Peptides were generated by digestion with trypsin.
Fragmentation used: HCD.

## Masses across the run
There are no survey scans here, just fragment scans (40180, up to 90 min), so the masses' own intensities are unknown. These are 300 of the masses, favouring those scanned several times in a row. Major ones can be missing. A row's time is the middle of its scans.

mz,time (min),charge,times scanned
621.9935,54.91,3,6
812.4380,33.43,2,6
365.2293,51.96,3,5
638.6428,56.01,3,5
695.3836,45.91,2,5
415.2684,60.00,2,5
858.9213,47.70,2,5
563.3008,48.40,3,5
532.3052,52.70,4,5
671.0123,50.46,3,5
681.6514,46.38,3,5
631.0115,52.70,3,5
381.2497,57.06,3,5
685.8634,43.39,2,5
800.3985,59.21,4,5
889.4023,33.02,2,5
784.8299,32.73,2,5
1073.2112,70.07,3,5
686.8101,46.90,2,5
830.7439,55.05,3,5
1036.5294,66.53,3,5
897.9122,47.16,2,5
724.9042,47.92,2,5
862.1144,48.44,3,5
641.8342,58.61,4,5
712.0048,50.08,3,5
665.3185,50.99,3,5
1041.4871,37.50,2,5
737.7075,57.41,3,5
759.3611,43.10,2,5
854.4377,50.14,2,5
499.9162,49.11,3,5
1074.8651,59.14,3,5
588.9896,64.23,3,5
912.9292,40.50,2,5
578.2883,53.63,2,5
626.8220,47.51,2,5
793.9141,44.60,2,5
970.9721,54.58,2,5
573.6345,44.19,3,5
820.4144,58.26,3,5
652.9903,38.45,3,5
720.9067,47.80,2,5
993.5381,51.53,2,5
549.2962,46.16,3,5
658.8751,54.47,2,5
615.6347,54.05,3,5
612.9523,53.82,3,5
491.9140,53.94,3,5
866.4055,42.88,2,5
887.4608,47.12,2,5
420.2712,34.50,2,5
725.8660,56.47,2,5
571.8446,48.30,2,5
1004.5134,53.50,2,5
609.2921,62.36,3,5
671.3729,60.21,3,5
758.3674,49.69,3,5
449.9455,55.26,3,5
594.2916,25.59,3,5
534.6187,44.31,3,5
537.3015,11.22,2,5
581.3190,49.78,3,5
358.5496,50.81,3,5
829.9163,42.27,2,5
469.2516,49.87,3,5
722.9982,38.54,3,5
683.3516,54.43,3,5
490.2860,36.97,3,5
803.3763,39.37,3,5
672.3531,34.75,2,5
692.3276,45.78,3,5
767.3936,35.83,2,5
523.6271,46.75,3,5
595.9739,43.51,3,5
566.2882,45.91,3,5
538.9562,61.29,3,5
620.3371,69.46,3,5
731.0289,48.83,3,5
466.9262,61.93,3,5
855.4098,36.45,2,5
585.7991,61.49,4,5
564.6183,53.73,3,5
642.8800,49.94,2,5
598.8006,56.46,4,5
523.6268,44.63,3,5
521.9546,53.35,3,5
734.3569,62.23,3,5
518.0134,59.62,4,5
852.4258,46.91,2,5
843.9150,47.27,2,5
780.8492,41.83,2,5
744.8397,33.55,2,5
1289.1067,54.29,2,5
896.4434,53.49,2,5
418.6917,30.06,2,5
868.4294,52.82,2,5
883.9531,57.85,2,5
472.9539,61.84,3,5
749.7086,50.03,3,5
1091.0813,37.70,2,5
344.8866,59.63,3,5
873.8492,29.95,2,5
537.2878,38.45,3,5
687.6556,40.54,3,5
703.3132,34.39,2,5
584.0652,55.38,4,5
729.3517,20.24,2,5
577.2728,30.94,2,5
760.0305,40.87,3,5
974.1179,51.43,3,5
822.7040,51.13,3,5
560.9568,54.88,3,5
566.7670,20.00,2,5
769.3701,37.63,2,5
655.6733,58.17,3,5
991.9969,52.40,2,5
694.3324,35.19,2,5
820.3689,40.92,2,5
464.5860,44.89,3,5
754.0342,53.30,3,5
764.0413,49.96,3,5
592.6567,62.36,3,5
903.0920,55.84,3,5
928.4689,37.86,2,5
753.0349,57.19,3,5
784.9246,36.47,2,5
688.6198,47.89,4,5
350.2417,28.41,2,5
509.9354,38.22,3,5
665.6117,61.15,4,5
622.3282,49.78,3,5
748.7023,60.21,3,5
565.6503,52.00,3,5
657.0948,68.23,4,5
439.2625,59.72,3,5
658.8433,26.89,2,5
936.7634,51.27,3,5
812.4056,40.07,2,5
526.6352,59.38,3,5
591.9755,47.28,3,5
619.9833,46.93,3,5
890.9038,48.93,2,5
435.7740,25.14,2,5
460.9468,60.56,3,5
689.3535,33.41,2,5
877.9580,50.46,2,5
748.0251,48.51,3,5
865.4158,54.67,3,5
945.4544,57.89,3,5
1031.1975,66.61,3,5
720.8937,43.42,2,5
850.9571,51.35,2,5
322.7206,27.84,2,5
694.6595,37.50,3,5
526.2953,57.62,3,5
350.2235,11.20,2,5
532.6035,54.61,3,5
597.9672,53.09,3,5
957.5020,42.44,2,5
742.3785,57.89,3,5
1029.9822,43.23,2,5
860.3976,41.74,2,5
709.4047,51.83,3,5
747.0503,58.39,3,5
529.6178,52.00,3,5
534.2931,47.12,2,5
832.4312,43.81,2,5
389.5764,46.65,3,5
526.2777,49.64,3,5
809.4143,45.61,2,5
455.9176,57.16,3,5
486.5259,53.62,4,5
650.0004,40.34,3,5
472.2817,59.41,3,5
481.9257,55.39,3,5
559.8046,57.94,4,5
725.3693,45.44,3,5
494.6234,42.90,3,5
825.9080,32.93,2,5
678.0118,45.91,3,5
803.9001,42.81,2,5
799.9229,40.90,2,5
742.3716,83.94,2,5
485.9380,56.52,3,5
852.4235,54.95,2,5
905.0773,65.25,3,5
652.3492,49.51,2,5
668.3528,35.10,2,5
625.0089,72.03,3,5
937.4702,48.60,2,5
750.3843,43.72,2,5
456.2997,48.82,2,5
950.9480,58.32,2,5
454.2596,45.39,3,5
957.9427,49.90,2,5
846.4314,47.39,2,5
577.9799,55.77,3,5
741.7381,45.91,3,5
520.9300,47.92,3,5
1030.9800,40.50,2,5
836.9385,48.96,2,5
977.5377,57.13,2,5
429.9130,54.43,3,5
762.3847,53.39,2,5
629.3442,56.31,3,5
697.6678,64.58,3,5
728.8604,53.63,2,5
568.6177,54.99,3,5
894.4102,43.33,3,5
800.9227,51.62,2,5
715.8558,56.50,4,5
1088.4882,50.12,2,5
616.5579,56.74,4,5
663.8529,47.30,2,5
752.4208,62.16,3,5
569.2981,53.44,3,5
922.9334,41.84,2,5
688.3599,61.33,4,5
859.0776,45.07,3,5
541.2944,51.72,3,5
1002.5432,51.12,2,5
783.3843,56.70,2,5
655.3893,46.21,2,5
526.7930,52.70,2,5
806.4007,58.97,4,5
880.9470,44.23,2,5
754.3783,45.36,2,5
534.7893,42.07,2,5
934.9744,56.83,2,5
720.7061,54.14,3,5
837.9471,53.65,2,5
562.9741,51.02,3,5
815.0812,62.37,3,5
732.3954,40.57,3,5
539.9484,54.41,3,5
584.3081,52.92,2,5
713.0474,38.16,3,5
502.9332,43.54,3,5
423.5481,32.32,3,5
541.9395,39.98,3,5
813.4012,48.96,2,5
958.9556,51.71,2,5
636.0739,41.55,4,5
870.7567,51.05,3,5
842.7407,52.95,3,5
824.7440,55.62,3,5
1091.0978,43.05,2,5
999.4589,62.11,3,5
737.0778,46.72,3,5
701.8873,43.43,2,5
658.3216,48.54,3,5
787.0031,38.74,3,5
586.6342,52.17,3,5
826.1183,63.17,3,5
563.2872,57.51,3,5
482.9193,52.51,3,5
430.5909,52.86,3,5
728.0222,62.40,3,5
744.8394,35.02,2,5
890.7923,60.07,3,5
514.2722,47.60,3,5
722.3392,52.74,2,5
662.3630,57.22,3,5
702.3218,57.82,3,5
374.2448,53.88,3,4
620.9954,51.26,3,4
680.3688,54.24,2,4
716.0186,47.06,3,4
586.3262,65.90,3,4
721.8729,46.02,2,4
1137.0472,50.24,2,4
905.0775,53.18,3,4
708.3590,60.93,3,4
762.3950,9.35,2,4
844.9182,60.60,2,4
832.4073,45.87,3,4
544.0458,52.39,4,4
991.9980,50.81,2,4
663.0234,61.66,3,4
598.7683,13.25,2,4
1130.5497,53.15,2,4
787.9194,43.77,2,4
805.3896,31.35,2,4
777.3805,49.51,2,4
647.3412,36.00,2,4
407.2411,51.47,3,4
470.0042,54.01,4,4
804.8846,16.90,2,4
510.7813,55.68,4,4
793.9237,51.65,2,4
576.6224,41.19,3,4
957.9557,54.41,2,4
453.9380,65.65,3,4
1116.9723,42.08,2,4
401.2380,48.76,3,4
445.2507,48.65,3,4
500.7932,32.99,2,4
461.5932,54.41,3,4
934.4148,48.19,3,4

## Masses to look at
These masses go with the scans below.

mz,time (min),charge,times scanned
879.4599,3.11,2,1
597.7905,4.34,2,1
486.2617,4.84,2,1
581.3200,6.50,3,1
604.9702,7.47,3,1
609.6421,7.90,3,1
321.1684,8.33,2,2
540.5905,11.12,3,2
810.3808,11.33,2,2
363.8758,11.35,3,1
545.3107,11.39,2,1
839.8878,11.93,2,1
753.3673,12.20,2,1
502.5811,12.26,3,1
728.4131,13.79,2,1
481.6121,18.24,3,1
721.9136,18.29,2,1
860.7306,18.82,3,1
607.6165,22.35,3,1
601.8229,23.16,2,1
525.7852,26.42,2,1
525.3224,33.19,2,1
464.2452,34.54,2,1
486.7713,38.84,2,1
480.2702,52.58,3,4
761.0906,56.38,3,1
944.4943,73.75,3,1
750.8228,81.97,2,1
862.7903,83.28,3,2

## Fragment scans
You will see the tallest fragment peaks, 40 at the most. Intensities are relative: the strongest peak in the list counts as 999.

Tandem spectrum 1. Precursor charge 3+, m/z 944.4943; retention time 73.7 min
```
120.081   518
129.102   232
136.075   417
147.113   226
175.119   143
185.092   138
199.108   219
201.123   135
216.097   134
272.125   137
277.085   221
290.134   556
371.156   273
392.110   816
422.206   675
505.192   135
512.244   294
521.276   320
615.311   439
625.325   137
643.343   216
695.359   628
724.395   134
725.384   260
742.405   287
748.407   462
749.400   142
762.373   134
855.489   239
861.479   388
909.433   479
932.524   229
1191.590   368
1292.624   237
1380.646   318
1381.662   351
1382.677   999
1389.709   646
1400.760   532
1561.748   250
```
Interpreted peaks: 147.113 (y1), 422.206 (y3), 521.276 (y4), 748.407 (y6), 861.479 (y7), 932.524 (y8), 1191.590 (y11), 1389.709 (y13), 695.359 (y13(2+)), 1561.748 (y15), 216.097 (b2), 643.343 (b6), 742.405 (b7), 855.489 (b8), 129.102 (y1-18), 512.244 (b5-18), 625.325 (b6-18), 724.395 (b7-18), 725.384 (b7-17), 199.108 (int PT), 201.123 (int SI), 272.125 (int VGD), 371.156 (int GDPT)
Match: NTNSIIVIVSEVGDPTGDSAINLVM[Oxidation]QK picked at isotope +1
Est. probability: 99%

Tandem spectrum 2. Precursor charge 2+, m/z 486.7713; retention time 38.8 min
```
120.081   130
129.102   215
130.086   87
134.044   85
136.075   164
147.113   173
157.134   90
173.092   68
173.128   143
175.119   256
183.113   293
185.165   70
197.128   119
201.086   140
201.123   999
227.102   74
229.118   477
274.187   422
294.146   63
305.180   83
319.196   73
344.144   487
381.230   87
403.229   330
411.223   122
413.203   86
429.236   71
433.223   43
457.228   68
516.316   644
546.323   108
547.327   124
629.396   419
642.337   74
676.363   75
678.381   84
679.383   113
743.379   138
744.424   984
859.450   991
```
Interpreted peaks: 175.119 (y1), 274.187 (y2), 403.229 (y3), 516.316 (y4), 629.396 (y5), 744.424 (y6), 859.450 (y7), 229.118 (b2), 344.144 (b3), 457.228 (b4), 201.123 (a2), 429.236 (a4)
Match: LDDLLEVR
Est. probability: 99%

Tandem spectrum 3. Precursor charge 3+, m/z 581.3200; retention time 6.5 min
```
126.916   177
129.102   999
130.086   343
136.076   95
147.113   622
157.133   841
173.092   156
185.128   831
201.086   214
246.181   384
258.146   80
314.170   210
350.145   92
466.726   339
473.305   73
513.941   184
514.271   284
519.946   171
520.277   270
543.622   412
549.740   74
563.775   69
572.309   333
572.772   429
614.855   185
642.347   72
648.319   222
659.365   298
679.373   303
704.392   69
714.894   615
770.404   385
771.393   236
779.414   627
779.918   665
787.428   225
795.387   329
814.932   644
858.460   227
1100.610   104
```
Interpreted peaks: 147.113 (y1), 246.181 (y2), 473.305 (y4), 659.365 (y6), 787.428 (y7), 858.460 (y8), 1100.610 (y10), 614.855 (y11(2+)), 679.373 (y12(2+)), 714.894 (y13(2+)), 779.414 (y14(2+)), 519.946 (y14(3+)), 814.932 (y15(2+)), 543.622 (y15(3+)), 185.128 (b2), 314.170 (b3), 642.347 (b6), 129.102 (y1-18), 130.086 (y1-17), 770.404 (y7-17), 157.133 (a2), 173.092 (int AE-28), 201.086 (int AE), 258.146 (int EK), 520.277 (y14(3+) isotope), 779.918 (y14(2+) isotope)
Match: LAEAEKNKAQADQVVK
Est. probability: 99%

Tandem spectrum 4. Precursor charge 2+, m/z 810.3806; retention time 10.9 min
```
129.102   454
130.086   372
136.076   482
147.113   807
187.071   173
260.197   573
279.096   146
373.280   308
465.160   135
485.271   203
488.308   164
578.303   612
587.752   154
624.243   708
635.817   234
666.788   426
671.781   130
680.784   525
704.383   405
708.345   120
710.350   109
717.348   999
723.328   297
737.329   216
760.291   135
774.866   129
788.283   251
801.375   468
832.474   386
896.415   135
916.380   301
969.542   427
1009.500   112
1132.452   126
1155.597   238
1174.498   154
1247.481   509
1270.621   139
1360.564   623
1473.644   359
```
Interpreted peaks: 147.113 (y1), 260.197 (y2), 373.280 (y3), 488.308 (y4), 704.383 (y6), 832.474 (y7), 969.542 (y8), 485.271 (y8(2+)), 1155.597 (y10), 578.303 (y10(2+)), 1270.621 (y11), 635.817 (y11(2+)), 717.348 (y12(2+)), 774.866 (y13(2+)), 187.071 (b2), 465.160 (b4), 788.283 (b7), 916.380 (b8), 1132.452 (b10), 1247.481 (b11), 624.243 (b11(2+)), 1360.564 (b12), 680.784 (b12(2+)), 1473.644 (b13), 737.329 (b13(2+)), 129.102 (y1-18), 130.086 (y1-17), 708.345 (y12-18(2+)), 671.781 (b12-18(2+)), 760.291 (a7), 801.375 (precursor-18(2+)), 279.096 (int DY), 136.076 (immonium Y)
Match: ADYDGEHKSEDIIK
Est. probability: 99%

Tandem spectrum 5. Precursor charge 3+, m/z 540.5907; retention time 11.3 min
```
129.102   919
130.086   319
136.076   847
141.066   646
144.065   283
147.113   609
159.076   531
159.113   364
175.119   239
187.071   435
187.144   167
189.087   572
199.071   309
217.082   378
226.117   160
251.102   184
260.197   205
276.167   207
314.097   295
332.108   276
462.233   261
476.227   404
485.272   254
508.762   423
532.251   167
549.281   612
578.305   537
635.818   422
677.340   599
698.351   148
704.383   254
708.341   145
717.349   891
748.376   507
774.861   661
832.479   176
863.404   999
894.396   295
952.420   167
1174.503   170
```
The same neutral mass as scan 4, at another charge and at about the same time. The peaks in common include that scan's y2, y6, y7, y8(2+), y10(2+), y11(2+), y12(2+) and y13(2+).
Interpreted peaks: 147.113 (y1), 260.197 (y2), 187.144 (y3(2+)), 704.383 (y6), 832.479 (y7), 485.272 (y8(2+)), 578.305 (y10(2+)), 635.818 (y11(2+)), 717.349 (y12(2+)), 774.861 (y13(2+)), 187.071 (b2), 129.102 (y1-18), 130.086 (y1-17), 708.341 (y12-18(2+)), 159.076 (a2), 189.087 (int SE-28), 199.071 (int SE-18), 217.082 (int SE), 314.097 (int SED-18), 332.108 (int SED), 136.076 (immonium Y)
Match: ADYDGEHKSEDIIK
Est. probability: 99%

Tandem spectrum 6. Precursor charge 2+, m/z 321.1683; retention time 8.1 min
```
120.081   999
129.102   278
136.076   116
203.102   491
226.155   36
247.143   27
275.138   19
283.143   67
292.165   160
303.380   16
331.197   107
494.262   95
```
Interpreted peaks: -
Match: none found

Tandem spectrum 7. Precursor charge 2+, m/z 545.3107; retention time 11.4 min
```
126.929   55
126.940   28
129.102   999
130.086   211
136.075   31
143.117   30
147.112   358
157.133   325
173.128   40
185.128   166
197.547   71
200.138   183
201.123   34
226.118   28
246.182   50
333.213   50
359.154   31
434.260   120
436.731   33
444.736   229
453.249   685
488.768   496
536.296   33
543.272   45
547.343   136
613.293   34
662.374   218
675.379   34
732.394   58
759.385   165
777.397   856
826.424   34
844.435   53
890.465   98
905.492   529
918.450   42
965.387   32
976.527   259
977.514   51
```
Interpreted peaks: 147.112 (y1), 246.182 (y2), 333.213 (y3), 434.260 (y4), 547.343 (y5), 662.374 (y6), 777.397 (y7), 905.492 (y8), 453.249 (y8(2+)), 976.527 (y9), 488.768 (y9(2+)), 185.128 (b2), 543.272 (b5), 844.435 (b8), 129.102 (y1-18), 130.086 (y1-17), 759.385 (y7-18), 444.736 (y8-17(2+)), 826.424 (b8-18), 157.133 (a2), 200.138 (int AK), 359.154 (int KDD)
Match: LAKDDITSVK
Est. probability: 99%

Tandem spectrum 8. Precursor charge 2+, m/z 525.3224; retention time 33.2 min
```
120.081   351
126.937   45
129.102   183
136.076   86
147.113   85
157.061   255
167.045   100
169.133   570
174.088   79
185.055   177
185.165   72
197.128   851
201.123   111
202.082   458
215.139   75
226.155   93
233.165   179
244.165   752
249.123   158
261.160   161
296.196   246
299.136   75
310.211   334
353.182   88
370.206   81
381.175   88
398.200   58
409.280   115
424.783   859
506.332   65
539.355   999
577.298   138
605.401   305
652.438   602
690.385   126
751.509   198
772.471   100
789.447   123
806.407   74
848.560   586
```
Interpreted peaks: 147.113 (y1), 244.165 (y2), 539.355 (y5), 652.438 (y6), 751.509 (y7), 848.560 (y8), 424.783 (y8(2+)), 202.082 (b2), 299.136 (b3), 398.200 (b4), 129.102 (y1-18), 226.155 (y2-18), 185.055 (b2-17), 381.175 (b4-17), 690.385 (b7-17), 789.447 (b8-17), 174.088 (a2), 370.206 (a4), 169.133 (int PV-28), 197.128 (int PV), 296.196 (int PVV), 310.211 (int PVI), 409.280 (int VIPV), 506.332 (int PVIPV), 605.401 (int PVIPVV)
Match: SNPVIPVVPK
Est. probability: 99%

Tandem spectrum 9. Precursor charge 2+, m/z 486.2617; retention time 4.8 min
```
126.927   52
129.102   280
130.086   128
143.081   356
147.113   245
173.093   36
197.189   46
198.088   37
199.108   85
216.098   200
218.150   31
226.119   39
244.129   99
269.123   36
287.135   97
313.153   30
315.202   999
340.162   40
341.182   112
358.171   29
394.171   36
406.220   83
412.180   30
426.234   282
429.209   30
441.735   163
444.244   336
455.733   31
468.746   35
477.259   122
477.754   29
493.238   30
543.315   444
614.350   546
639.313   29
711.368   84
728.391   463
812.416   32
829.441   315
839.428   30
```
Interpreted peaks: 147.113 (y1), 218.150 (y2), 315.202 (y3), 444.244 (y4), 543.315 (y5), 614.350 (y6), 728.391 (y7), 829.441 (y8), 143.081 (b2), 244.129 (b3), 358.171 (b4), 429.209 (b5), 129.102 (y1-18), 130.086 (y1-17), 426.234 (y4-18), 711.368 (y7-17), 812.416 (y8-17), 406.220 (y8-18(2+)), 441.735 (y9-18(2+)), 226.119 (b3-18), 340.162 (b4-18), 412.180 (b5-17), 639.313 (b7-18), 477.259 (precursor-18(2+)), 173.093 (int AT), 198.088 (int TN-18), 216.098 (int TN), 269.123 (int ATN-18), 287.135 (int ATN)
Match: AATNAVEPAK
Est. probability: 99%

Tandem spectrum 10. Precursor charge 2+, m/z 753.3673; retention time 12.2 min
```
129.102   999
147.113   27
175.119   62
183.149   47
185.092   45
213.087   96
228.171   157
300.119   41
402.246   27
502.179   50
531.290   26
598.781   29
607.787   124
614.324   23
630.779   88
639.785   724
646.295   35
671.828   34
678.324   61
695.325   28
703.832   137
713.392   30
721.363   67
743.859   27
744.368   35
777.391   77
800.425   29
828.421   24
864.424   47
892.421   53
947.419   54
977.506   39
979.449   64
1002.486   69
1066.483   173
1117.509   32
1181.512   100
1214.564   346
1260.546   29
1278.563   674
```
Interpreted peaks: 175.119 (y1), 402.246 (y3), 531.290 (y4), 678.324 (y5), 777.391 (y6), 892.421 (y7), 979.449 (y8), 1066.483 (y9), 1181.512 (y10), 1278.563 (y11), 639.785 (y11(2+)), 703.832 (y12(2+)), 228.171 (b2), 614.324 (y5-64), 713.392 (y6-64), 828.421 (y7-64), 1002.486 (y9-64), 1117.509 (y10-64), 1214.564 (y11-64), 1260.546 (y11-18), 607.787 (y11-64(2+)), 630.779 (y11-18(2+)), 695.325 (y12-17(2+)), 721.363 (precursor-64(2+)), 744.368 (precursor-18(2+)), 185.092 (int PD-28), 213.087 (int PD), 300.119 (int PDS), 502.179 (int PDSSD)
Match: VKPDSSDVM[Oxidation]ENIR
Est. probability: 99%

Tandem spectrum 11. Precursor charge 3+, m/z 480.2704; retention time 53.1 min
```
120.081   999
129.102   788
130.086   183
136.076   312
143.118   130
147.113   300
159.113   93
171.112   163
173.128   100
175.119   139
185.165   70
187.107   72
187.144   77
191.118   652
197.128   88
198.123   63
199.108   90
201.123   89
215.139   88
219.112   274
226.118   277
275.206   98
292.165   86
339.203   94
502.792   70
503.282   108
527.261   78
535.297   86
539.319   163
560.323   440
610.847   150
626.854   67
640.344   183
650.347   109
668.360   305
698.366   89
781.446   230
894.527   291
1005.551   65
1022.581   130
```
Interpreted peaks: 147.113 (y1), 275.206 (y2), 539.319 (y4), 668.360 (y5), 781.446 (y6), 894.527 (y7), 1022.581 (y8), 560.323 (y9(2+)), 610.847 (y10(2+)), 219.112 (b2), 129.102 (y1-18), 130.086 (y1-17), 650.347 (y5-18), 1005.551 (y8-17), 502.792 (y8-18(2+)), 503.282 (y8-17(2+)), 527.261 (b5-18), 640.344 (b6-18), 191.118 (a2), 292.165 (a3), 171.112 (int TP-28), 198.123 (int PQ-28), 199.108 (int TP), 226.118 (int PQ), 339.203 (int PQL), 120.081 (immonium F), 136.076 (immonium Y)
Match: AFTPQLIETYKK
Est. probability: 99%

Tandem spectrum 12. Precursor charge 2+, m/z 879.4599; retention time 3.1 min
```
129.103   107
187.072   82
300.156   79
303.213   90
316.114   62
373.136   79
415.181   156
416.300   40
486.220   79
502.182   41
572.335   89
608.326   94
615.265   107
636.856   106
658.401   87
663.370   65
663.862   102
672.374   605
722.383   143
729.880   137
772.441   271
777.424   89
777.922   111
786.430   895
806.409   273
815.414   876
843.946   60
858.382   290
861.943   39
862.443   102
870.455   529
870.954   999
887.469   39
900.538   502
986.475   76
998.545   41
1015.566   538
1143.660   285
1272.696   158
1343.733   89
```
Interpreted peaks: -
Match: none found

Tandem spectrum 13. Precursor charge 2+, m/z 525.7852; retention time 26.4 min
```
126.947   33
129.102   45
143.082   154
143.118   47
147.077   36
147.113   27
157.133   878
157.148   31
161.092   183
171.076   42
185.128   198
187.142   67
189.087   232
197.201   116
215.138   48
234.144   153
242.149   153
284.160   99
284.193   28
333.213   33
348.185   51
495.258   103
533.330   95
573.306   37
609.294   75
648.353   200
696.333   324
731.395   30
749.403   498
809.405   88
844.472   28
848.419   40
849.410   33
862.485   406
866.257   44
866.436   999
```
Interpreted peaks: 147.113 (y1), 234.144 (y2), 348.185 (y3), 495.258 (y4), 609.294 (y5), 696.333 (y6), 809.405 (y7), 866.436 (y8), 185.128 (b2), 242.149 (b3), 129.102 (y1-18), 848.419 (y8-18), 849.410 (y8-17), 157.133 (a2)
Match: AIGLSNFNSK
Est. probability: 99%
Probable co-eluting peptide: STLTDSLVSK/2 at m/z 525.79, with 189.087 (b2), 333.213 (y3), 533.330 (y5), 648.353 (y6), 749.403 (y7), 862.485 (y8)

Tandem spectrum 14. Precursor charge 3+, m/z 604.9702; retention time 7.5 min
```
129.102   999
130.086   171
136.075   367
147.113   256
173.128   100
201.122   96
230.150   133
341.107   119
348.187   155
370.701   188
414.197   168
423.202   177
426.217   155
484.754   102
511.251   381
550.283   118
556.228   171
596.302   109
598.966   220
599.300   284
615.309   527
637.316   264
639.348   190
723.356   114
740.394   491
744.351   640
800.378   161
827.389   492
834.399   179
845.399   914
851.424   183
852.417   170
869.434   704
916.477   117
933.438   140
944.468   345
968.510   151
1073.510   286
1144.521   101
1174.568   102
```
Interpreted peaks: 147.113 (y1), 348.187 (y3), 511.251 (y4), 639.348 (y5), 740.394 (y6), 370.701 (y6(2+)), 869.434 (y7), 968.510 (y8), 484.754 (y8(2+)), 615.309 (b5), 744.351 (b6), 845.399 (b7), 423.202 (b7(2+)), 944.468 (b8), 1073.510 (b9), 1174.568 (b10), 129.102 (y1-18), 130.086 (y1-17), 851.424 (y7-18), 852.417 (y7-17), 426.217 (y7-18(2+)), 827.389 (b7-18), 414.197 (b7-18(2+)), 916.477 (a8), 598.966 (precursor-18(3+)), 599.300 (precursor-17(3+)), 173.128 (int TV-28), 201.122 (int TV), 230.150 (int TK), 136.075 (immonium Y)
Match: IRTDEETVETKYSNK
Est. probability: 99%

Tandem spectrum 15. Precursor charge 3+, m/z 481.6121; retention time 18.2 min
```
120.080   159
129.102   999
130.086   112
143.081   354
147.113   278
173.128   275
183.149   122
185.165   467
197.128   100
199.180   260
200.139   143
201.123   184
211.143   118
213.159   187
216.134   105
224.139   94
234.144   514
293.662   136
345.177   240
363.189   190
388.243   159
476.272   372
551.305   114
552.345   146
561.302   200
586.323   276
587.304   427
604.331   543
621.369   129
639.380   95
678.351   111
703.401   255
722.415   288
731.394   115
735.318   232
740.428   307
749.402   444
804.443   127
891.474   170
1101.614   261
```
Interpreted peaks: 147.113 (y1), 234.144 (y2), 363.189 (y3), 476.272 (y4), 604.331 (y5), 703.401 (y6), 804.443 (y7), 891.474 (y8), 1101.614 (y10), 551.305 (y10(2+)), 143.081 (b2), 552.345 (b6), 639.380 (b7), 740.428 (b8), 129.102 (y1-18), 130.086 (y1-17), 216.134 (y2-18), 345.177 (y3-18), 586.323 (y5-18), 587.304 (y5-17), 293.662 (y5-18(2+)), 621.369 (b7-18), 722.415 (b8-18), 173.128 (int LS-28), 183.149 (int PL-28), 200.139 (int AK), 201.123 (int LS), 211.143 (int PL)
Match: AAAKPLSTVQLESK
Est. probability: 99%

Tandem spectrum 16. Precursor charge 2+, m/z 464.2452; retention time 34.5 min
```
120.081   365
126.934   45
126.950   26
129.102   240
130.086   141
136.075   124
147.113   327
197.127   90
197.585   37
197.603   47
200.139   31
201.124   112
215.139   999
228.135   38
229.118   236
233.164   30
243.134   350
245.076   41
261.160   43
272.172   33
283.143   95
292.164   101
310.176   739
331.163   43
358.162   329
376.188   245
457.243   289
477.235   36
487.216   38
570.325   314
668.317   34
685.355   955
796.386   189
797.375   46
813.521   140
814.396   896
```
Interpreted peaks: 147.113 (y1), 310.176 (y2), 457.243 (y3), 570.325 (y4), 685.355 (y5), 814.396 (y6), 243.134 (b2), 358.162 (b3), 129.102 (y1-18), 130.086 (y1-17), 292.164 (y2-18), 796.386 (y6-18), 797.375 (y6-17), 215.139 (a2), 201.124 (int DI-28), 229.118 (int DI), 233.164 (int IF-28), 245.076 (int ED), 261.160 (int IF), 376.188 (int DIF), 120.081 (immonium F), 136.075 (immonium Y)
Match: LEDIFYK
Est. probability: 70%
Other candidates: LEDLFYK (confidence 30%)
Mass alone cannot separate the I and L versions.

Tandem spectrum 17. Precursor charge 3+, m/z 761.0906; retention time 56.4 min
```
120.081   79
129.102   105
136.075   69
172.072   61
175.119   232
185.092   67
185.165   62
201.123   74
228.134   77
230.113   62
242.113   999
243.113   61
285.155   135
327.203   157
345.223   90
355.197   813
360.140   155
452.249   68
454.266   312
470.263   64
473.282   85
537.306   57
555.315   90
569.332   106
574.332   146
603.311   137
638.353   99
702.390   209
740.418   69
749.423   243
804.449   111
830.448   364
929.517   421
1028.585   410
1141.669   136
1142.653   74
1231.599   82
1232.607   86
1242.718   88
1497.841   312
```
Interpreted peaks: 175.119 (y1), 345.223 (y3), 473.282 (y4), 574.332 (y5), 702.390 (y6), 830.448 (y7), 929.517 (y8), 1028.585 (y9), 1141.669 (y10), 1242.718 (y11), 1497.841 (y14), 749.423 (y14(2+)), 242.113 (b2), 355.197 (b3), 454.266 (b4), 555.315 (b5), 740.418 (y14-18(2+)), 804.449 (y15-18(2+)), 537.306 (b5-18), 638.353 (b6-18), 327.203 (a3), 201.123 (int VT), 228.134 (int VQ), 230.113 (int TQ), 470.263 (int PGTTI), 569.332 (int PGTTIV)
Match: [Acetyl]-AQIVTTQPGTTIVVQQTQAVR
Est. probability: 99%

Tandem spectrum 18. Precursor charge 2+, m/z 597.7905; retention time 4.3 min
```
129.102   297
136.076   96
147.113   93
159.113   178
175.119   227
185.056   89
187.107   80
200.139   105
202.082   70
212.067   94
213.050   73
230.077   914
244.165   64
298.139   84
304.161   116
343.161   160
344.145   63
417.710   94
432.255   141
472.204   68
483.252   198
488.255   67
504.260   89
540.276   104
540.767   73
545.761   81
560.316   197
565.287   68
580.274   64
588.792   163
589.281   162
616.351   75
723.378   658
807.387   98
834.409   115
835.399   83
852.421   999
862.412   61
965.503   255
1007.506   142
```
Interpreted peaks: 175.119 (y1), 304.161 (y2), 432.255 (y3), 560.316 (y4), 723.378 (y5), 852.421 (y6), 965.503 (y7), 483.252 (y7(2+)), 540.276 (y8(2+)), 230.077 (b2), 343.161 (b3), 472.204 (b4), 834.409 (y6-18), 835.399 (y6-17), 417.710 (y6-18(2+)), 212.067 (b2-18), 213.050 (b2-17), 202.082 (a2), 589.281 (precursor-17(2+)), 136.076 (immonium Y)
Match: DNIEYQKER
Est. probability: 99%

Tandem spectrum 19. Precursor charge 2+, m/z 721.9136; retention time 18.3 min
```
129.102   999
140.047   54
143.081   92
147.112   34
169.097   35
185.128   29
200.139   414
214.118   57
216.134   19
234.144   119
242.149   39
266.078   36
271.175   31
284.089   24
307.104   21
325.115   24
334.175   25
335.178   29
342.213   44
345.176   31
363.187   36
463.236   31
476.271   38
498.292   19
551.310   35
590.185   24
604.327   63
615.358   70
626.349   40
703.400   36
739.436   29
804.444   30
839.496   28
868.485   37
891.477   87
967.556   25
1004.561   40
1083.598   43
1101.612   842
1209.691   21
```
The same neutral mass as scan 15, at another charge and at about the same time. Recurring here: scan 15's y3, y4, y5, y6, y7, y8, y10 and y10(2+).
Interpreted peaks: 147.112 (y1), 234.144 (y2), 363.187 (y3), 476.271 (y4), 604.327 (y5), 703.400 (y6), 804.444 (y7), 891.477 (y8), 1004.561 (y9), 1101.612 (y10), 551.310 (y10(2+)), 615.358 (y11(2+)), 143.081 (b2), 214.118 (b3), 342.213 (b4), 839.496 (b9), 967.556 (b10), 1209.691 (b12), 129.102 (y1-18), 216.134 (y2-18), 345.176 (y3-18), 1083.598 (y10-18), 200.139 (int AK), 242.149 (int QL), 271.175 (int AAK), 498.292 (int PLSTV), 626.349 (int PLSTVQ)
Match: AAAKPLSTVQLESK
Est. probability: 99%

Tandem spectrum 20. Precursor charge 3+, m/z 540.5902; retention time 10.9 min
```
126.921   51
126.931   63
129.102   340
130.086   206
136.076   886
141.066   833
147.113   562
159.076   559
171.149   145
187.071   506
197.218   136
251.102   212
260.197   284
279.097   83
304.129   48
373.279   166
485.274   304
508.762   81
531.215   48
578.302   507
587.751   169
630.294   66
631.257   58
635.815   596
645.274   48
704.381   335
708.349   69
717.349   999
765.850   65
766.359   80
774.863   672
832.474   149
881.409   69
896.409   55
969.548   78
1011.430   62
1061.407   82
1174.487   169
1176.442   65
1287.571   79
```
Same precursor as scan 5 and at about the same time. Recurring here: that scan's y2, y6, y7, y8(2+), y10(2+), y11(2+), y12(2+) and y13(2+).
Interpreted peaks: 147.113 (y1), 260.197 (y2), 373.279 (y3), 704.381 (y6), 832.474 (y7), 485.274 (y8(2+)), 578.302 (y10(2+)), 635.815 (y11(2+)), 717.349 (y12(2+)), 774.863 (y13(2+)), 187.071 (b2), 129.102 (y1-18), 130.086 (y1-17), 708.349 (y12-18(2+)), 765.850 (y13-18(2+)), 159.076 (a2), 251.102 (int DY-28), 279.097 (int DY), 136.076 (immonium Y)
Match: ADYDGEHKSEDIIK
Est. probability: 99%

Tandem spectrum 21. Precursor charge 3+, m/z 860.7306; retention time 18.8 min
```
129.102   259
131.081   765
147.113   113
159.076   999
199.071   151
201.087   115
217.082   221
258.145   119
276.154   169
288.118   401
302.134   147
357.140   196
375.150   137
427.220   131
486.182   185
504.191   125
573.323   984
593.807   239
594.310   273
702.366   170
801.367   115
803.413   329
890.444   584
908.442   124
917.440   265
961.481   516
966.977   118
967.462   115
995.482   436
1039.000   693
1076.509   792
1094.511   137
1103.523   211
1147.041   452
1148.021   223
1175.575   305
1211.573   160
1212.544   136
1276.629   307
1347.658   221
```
Interpreted peaks: 147.113 (y1), 276.154 (y2), 573.323 (y5), 702.366 (y6), 803.413 (y7), 890.444 (y8), 961.481 (y9), 1076.509 (y10), 1175.575 (y11), 1276.629 (y12), 1347.658 (y13), 917.440 (y17(2+)), 966.977 (y18(2+)), 995.482 (y19(2+)), 1039.000 (y20(2+)), 1103.523 (y21(2+)), 1147.041 (y22(2+)), 159.076 (b2), 288.118 (b3), 375.150 (b4), 504.191 (b5), 129.102 (y1-18), 258.145 (y2-18), 1094.511 (y21-18(2+)), 357.140 (b4-18), 486.182 (b5-18), 131.081 (a2), 199.071 (int ES-18), 201.087 (int AE), 217.082 (int ES), 427.220 (int EPTV)
Match: SAESESGVENDKATVDASTEPTVEK
Est. probability: 99%

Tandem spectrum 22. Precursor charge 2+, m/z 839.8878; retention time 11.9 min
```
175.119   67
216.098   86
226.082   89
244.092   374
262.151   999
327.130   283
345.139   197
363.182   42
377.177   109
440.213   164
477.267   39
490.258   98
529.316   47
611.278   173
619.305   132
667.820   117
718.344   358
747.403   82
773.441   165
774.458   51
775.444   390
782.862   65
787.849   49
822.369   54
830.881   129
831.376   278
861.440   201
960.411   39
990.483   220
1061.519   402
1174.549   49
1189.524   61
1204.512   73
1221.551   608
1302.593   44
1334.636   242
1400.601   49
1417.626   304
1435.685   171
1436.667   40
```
Interpreted peaks: 175.119 (y1), 262.151 (y2), 377.177 (y3), 490.258 (y4), 619.305 (y5), 747.403 (y6), 861.440 (y7), 990.483 (y8), 1061.519 (y9), 1221.551 (y10), 611.278 (y10(2+)), 1334.636 (y11), 667.820 (y11(2+)), 1435.685 (y12), 718.344 (y12(2+)), 782.862 (y13(2+)), 244.092 (b2), 345.139 (b3), 1189.524 (b10), 1302.593 (b11), 1417.626 (b12), 1204.512 (y10-17), 226.082 (b2-18), 327.130 (b3-18), 440.213 (b4-18), 1400.601 (b12-17), 216.098 (a2), 830.881 (precursor-18(2+)), 831.376 (precursor-17(2+))
Match: NETLC[Carbamidomethyl]AENKEIDSR
Est. probability: 99%

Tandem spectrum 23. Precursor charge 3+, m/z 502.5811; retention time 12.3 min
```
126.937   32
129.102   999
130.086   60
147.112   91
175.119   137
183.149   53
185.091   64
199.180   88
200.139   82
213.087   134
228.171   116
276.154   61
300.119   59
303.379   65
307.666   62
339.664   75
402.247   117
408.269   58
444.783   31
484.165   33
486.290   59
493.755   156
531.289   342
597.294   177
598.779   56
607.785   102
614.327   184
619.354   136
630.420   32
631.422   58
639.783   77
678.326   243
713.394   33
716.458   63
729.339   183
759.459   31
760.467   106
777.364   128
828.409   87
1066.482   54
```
The same neutral mass as scan 10, at another charge and at about the same time. Recurring here: scan 10's b2, y1, y3, y4, y5, y9 and y11(2+).
Interpreted peaks: 175.119 (y1), 402.247 (y3), 531.289 (y4), 678.326 (y5), 339.664 (y5(2+)), 1066.482 (y9), 639.783 (y11(2+)), 228.171 (b2), 307.666 (b6(2+)), 729.339 (b7), 828.409 (b8), 614.327 (y5-64), 713.394 (y6-64), 607.785 (y11-64(2+)), 597.294 (b6-17), 300.119 (int PDS)
Match: VKPDSSDVM[Oxidation]ENIR
Est. probability: 98%

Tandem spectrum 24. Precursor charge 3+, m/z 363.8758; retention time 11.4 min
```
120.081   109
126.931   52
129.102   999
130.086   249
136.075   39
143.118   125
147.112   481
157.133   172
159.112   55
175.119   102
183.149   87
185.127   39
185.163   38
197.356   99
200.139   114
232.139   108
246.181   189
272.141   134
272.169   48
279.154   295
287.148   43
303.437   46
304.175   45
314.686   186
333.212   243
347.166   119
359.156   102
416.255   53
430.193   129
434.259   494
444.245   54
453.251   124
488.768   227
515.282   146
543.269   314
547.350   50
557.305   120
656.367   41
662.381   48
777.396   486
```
Same neutral mass as scan 7, at another charge and at about the same time. The peaks in common include that scan's y2, y3, y4, y5, y6, y7, y8(2+) and y9(2+).
Interpreted peaks: 147.112 (y1), 246.181 (y2), 333.212 (y3), 434.259 (y4), 547.350 (y5), 662.381 (y6), 777.396 (y7), 453.251 (y8(2+)), 488.768 (y9(2+)), 185.127 (b2), 543.269 (b5), 272.141 (b5(2+)), 656.367 (b6), 129.102 (y1-18), 130.086 (y1-17), 416.255 (y4-18), 444.245 (y8-18(2+)), 157.133 (a2), 515.282 (a5), 200.139 (int AK), 359.156 (int KDD), 430.193 (int AKDD)
Match: LAKDDITSVK
Est. probability: 99%

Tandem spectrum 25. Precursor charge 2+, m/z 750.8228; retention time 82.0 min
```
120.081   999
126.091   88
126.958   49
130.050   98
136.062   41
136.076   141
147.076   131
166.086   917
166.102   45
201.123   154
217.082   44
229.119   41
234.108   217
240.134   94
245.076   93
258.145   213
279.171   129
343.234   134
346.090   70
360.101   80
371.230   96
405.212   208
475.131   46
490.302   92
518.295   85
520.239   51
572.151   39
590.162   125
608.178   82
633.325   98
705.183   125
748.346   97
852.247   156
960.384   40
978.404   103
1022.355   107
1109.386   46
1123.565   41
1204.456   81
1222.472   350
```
Interpreted peaks: 166.086 (y1), 279.171 (y2), 201.123 (b2), 258.145 (b3), 371.230 (b4), 518.295 (b5), 633.325 (b6), 748.346 (b7), 978.404 (b9), 1222.472 (b11), 240.134 (b3-18), 960.384 (b9-18), 1204.456 (b11-18), 343.234 (a4), 490.302 (a5), 217.082 (int DE-28), 229.119 (int DL), 245.076 (int DE), 346.090 (int DDD), 360.101 (int DDE), 405.212 (int SGLF), 475.131 (int DDDE), 120.081 (immonium F)
Match: ISGLFDDDDEDLF
Est. probability: 99%

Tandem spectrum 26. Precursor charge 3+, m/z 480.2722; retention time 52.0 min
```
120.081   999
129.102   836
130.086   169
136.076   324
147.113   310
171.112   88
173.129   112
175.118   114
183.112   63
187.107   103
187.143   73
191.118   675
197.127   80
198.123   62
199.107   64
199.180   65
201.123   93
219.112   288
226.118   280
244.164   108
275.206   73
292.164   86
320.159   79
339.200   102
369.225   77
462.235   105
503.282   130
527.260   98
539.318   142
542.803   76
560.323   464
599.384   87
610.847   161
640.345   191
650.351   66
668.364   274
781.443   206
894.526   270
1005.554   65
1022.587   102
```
Same precursor as scan 11. Shared peaks include that scan's y2, y4, y5, y6, y7, y8, y9(2+) and y10(2+).
Interpreted peaks: 147.113 (y1), 275.206 (y2), 539.318 (y4), 668.364 (y5), 781.443 (y6), 894.526 (y7), 1022.587 (y8), 560.323 (y9(2+)), 610.847 (y10(2+)), 219.112 (b2), 320.159 (b3), 129.102 (y1-18), 130.086 (y1-17), 650.351 (y5-18), 1005.554 (y8-17), 503.282 (y8-17(2+)), 527.260 (b5-18), 640.345 (b6-18), 191.118 (a2), 292.164 (a3), 171.112 (int TP-28), 198.123 (int PQ-28), 199.107 (int TP), 226.118 (int PQ), 339.200 (int PQL), 120.081 (immonium F), 136.076 (immonium Y)
Match: AFTPQLIETYKK
Est. probability: 99%

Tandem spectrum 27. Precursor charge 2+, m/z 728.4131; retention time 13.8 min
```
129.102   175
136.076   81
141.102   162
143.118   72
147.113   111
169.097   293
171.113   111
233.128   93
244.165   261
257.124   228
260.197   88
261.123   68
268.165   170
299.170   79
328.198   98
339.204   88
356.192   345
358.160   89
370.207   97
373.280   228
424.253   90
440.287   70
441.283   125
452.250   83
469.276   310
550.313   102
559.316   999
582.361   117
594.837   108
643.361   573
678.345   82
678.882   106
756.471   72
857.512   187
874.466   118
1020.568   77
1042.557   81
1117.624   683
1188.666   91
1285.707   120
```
Interpreted peaks: 147.113 (y1), 244.165 (y2), 440.287 (y4), 756.471 (y7), 857.512 (y8), 1020.568 (y9), 1117.624 (y10), 559.316 (y10(2+)), 1188.666 (y11), 594.837 (y11(2+)), 1285.707 (y12), 643.361 (y12(2+)), 678.882 (y13(2+)), 171.113 (b2), 268.165 (b3), 339.204 (b4), 129.102 (y1-18), 550.313 (y10-18(2+)), 143.118 (a2), 141.102 (int AP-28), 169.097 (int AP), 233.128 (int PY-28), 261.123 (int PY), 678.345 (int PYTTSK), 136.076 (immonium Y)
Match: VAPAPYTTSKPVPK
Est. probability: 99%

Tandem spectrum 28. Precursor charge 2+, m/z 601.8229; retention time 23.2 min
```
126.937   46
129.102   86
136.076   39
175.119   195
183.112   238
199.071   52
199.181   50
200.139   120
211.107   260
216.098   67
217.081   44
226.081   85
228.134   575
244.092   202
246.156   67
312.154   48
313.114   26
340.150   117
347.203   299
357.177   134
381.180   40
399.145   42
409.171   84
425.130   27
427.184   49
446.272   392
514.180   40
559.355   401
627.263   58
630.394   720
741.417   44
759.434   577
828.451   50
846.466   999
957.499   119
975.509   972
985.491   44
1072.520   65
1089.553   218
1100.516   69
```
Interpreted peaks: 175.119 (y1), 246.156 (y2), 347.203 (y3), 446.272 (y4), 559.355 (y5), 630.394 (y6), 759.434 (y7), 846.466 (y8), 975.509 (y9), 1089.553 (y10), 228.134 (b2), 357.177 (b3), 828.451 (y8-18), 1072.520 (y10-17), 211.107 (b2-17), 340.150 (b3-17), 427.184 (b4-17), 627.263 (b6-17), 200.139 (a2), 199.071 (int ES-18), 216.098 (int NE-28), 217.081 (int ES), 226.081 (int NE-18), 244.092 (int NE)
Match: LNESEALVTAR
Est. probability: 99%

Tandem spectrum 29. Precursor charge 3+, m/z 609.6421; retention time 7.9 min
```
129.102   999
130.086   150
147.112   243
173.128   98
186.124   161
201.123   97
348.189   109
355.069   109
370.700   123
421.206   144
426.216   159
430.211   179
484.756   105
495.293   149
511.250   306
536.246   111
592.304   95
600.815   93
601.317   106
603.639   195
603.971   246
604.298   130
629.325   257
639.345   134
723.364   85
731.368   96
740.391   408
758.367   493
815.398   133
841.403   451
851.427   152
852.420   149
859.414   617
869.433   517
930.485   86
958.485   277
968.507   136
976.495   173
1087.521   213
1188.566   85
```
Interpreted peaks: -
Match: no confident match

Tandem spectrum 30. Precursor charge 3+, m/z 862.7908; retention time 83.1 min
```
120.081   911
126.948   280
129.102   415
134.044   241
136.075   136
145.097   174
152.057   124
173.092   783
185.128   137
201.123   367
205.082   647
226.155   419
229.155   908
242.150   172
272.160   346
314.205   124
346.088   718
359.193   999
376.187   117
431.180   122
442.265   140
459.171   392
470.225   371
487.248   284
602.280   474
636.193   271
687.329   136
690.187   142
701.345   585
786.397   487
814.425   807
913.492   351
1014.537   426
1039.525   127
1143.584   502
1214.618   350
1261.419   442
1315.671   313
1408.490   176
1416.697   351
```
Interpreted peaks: 134.044 (y1), 359.193 (y3), 487.248 (y4), 602.280 (y5), 701.345 (y6), 814.425 (y7), 913.492 (y8), 1014.537 (y9), 1143.584 (y10), 1214.618 (y11), 1315.671 (y12), 1416.697 (y13), 173.092 (b2), 272.160 (b3), 687.329 (b8), 786.397 (b9), 470.225 (b5-18), 1039.525 (b12-18), 145.097 (a2), 201.123 (int VT), 226.155 (int PK), 314.205 (int SLL)
Match: TAVTDAAGVASLLTTAETVIVDQPKD
Est. probability: 99%

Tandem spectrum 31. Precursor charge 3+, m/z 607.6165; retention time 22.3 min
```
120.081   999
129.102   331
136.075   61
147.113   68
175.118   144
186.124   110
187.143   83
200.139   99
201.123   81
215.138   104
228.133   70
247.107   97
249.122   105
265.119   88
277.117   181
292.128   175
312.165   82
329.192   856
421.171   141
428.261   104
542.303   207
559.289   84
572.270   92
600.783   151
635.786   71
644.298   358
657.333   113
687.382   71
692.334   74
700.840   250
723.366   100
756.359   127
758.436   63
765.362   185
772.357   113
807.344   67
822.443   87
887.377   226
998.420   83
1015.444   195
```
Interpreted peaks: 175.118 (y1), 329.192 (y3), 428.261 (y4), 542.303 (y5), 657.333 (y6), 772.357 (y7), 887.377 (y8), 1015.444 (y9), 572.270 (y10(2+)), 600.783 (y11(2+)), 644.298 (y12(2+)), 700.840 (y13(2+)), 765.362 (y14(2+)), 292.128 (b3), 421.171 (b4), 312.165 (y3-17), 998.420 (y9-17), 635.786 (y12-17(2+)), 756.359 (y14-18(2+)), 186.124 (int GK), 201.123 (int LS), 249.122 (int FE-28), 277.117 (int FE), 120.081 (immonium F)
Match: SGFELSGKQDDDNVPGR
Est. probability: 99%

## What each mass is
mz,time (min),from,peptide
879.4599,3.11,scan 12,no label
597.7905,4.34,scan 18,DNIEYQKER
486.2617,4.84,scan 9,AATNAVEPAK
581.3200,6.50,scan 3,LAEAEKNKAQADQVVK
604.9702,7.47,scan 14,IRTDEETVETKYSNK
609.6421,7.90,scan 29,no label
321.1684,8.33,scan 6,no label
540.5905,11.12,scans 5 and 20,ADYDGEHKSEDIIK
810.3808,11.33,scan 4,ADYDGEHKSEDIIK
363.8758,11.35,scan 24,LAKDDITSVK
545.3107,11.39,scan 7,LAKDDITSVK
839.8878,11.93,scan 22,NETLC[Carbamidomethyl]AENKEIDSR
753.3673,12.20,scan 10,VKPDSSDVM[Oxidation]ENIR
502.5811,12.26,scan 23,VKPDSSDVM[Oxidation]ENIR
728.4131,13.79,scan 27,VAPAPYTTSKPVPK
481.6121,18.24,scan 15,AAAKPLSTVQLESK
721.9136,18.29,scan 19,AAAKPLSTVQLESK
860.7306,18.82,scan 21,SAESESGVENDKATVDASTEPTVEK
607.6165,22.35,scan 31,SGFELSGKQDDDNVPGR
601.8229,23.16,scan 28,LNESEALVTAR
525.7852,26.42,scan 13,AIGLSNFNSK
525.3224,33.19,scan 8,SNPVIPVVPK
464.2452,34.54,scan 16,LEDIFYK (I or L uncertain)
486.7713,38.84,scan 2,LDDLLEVR
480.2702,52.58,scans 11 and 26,AFTPQLIETYKK
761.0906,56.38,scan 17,[Acetyl]-AQIVTTQPGTTIVVQQTQAVR
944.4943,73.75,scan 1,NTNSIIVIVSEVGDPTGDSAINLVM[Oxidation]QK picked at isotope +1
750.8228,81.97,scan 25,ISGLFDDDDEDLF
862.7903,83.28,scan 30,TAVTDAAGVASLLTTAETVIVDQPKD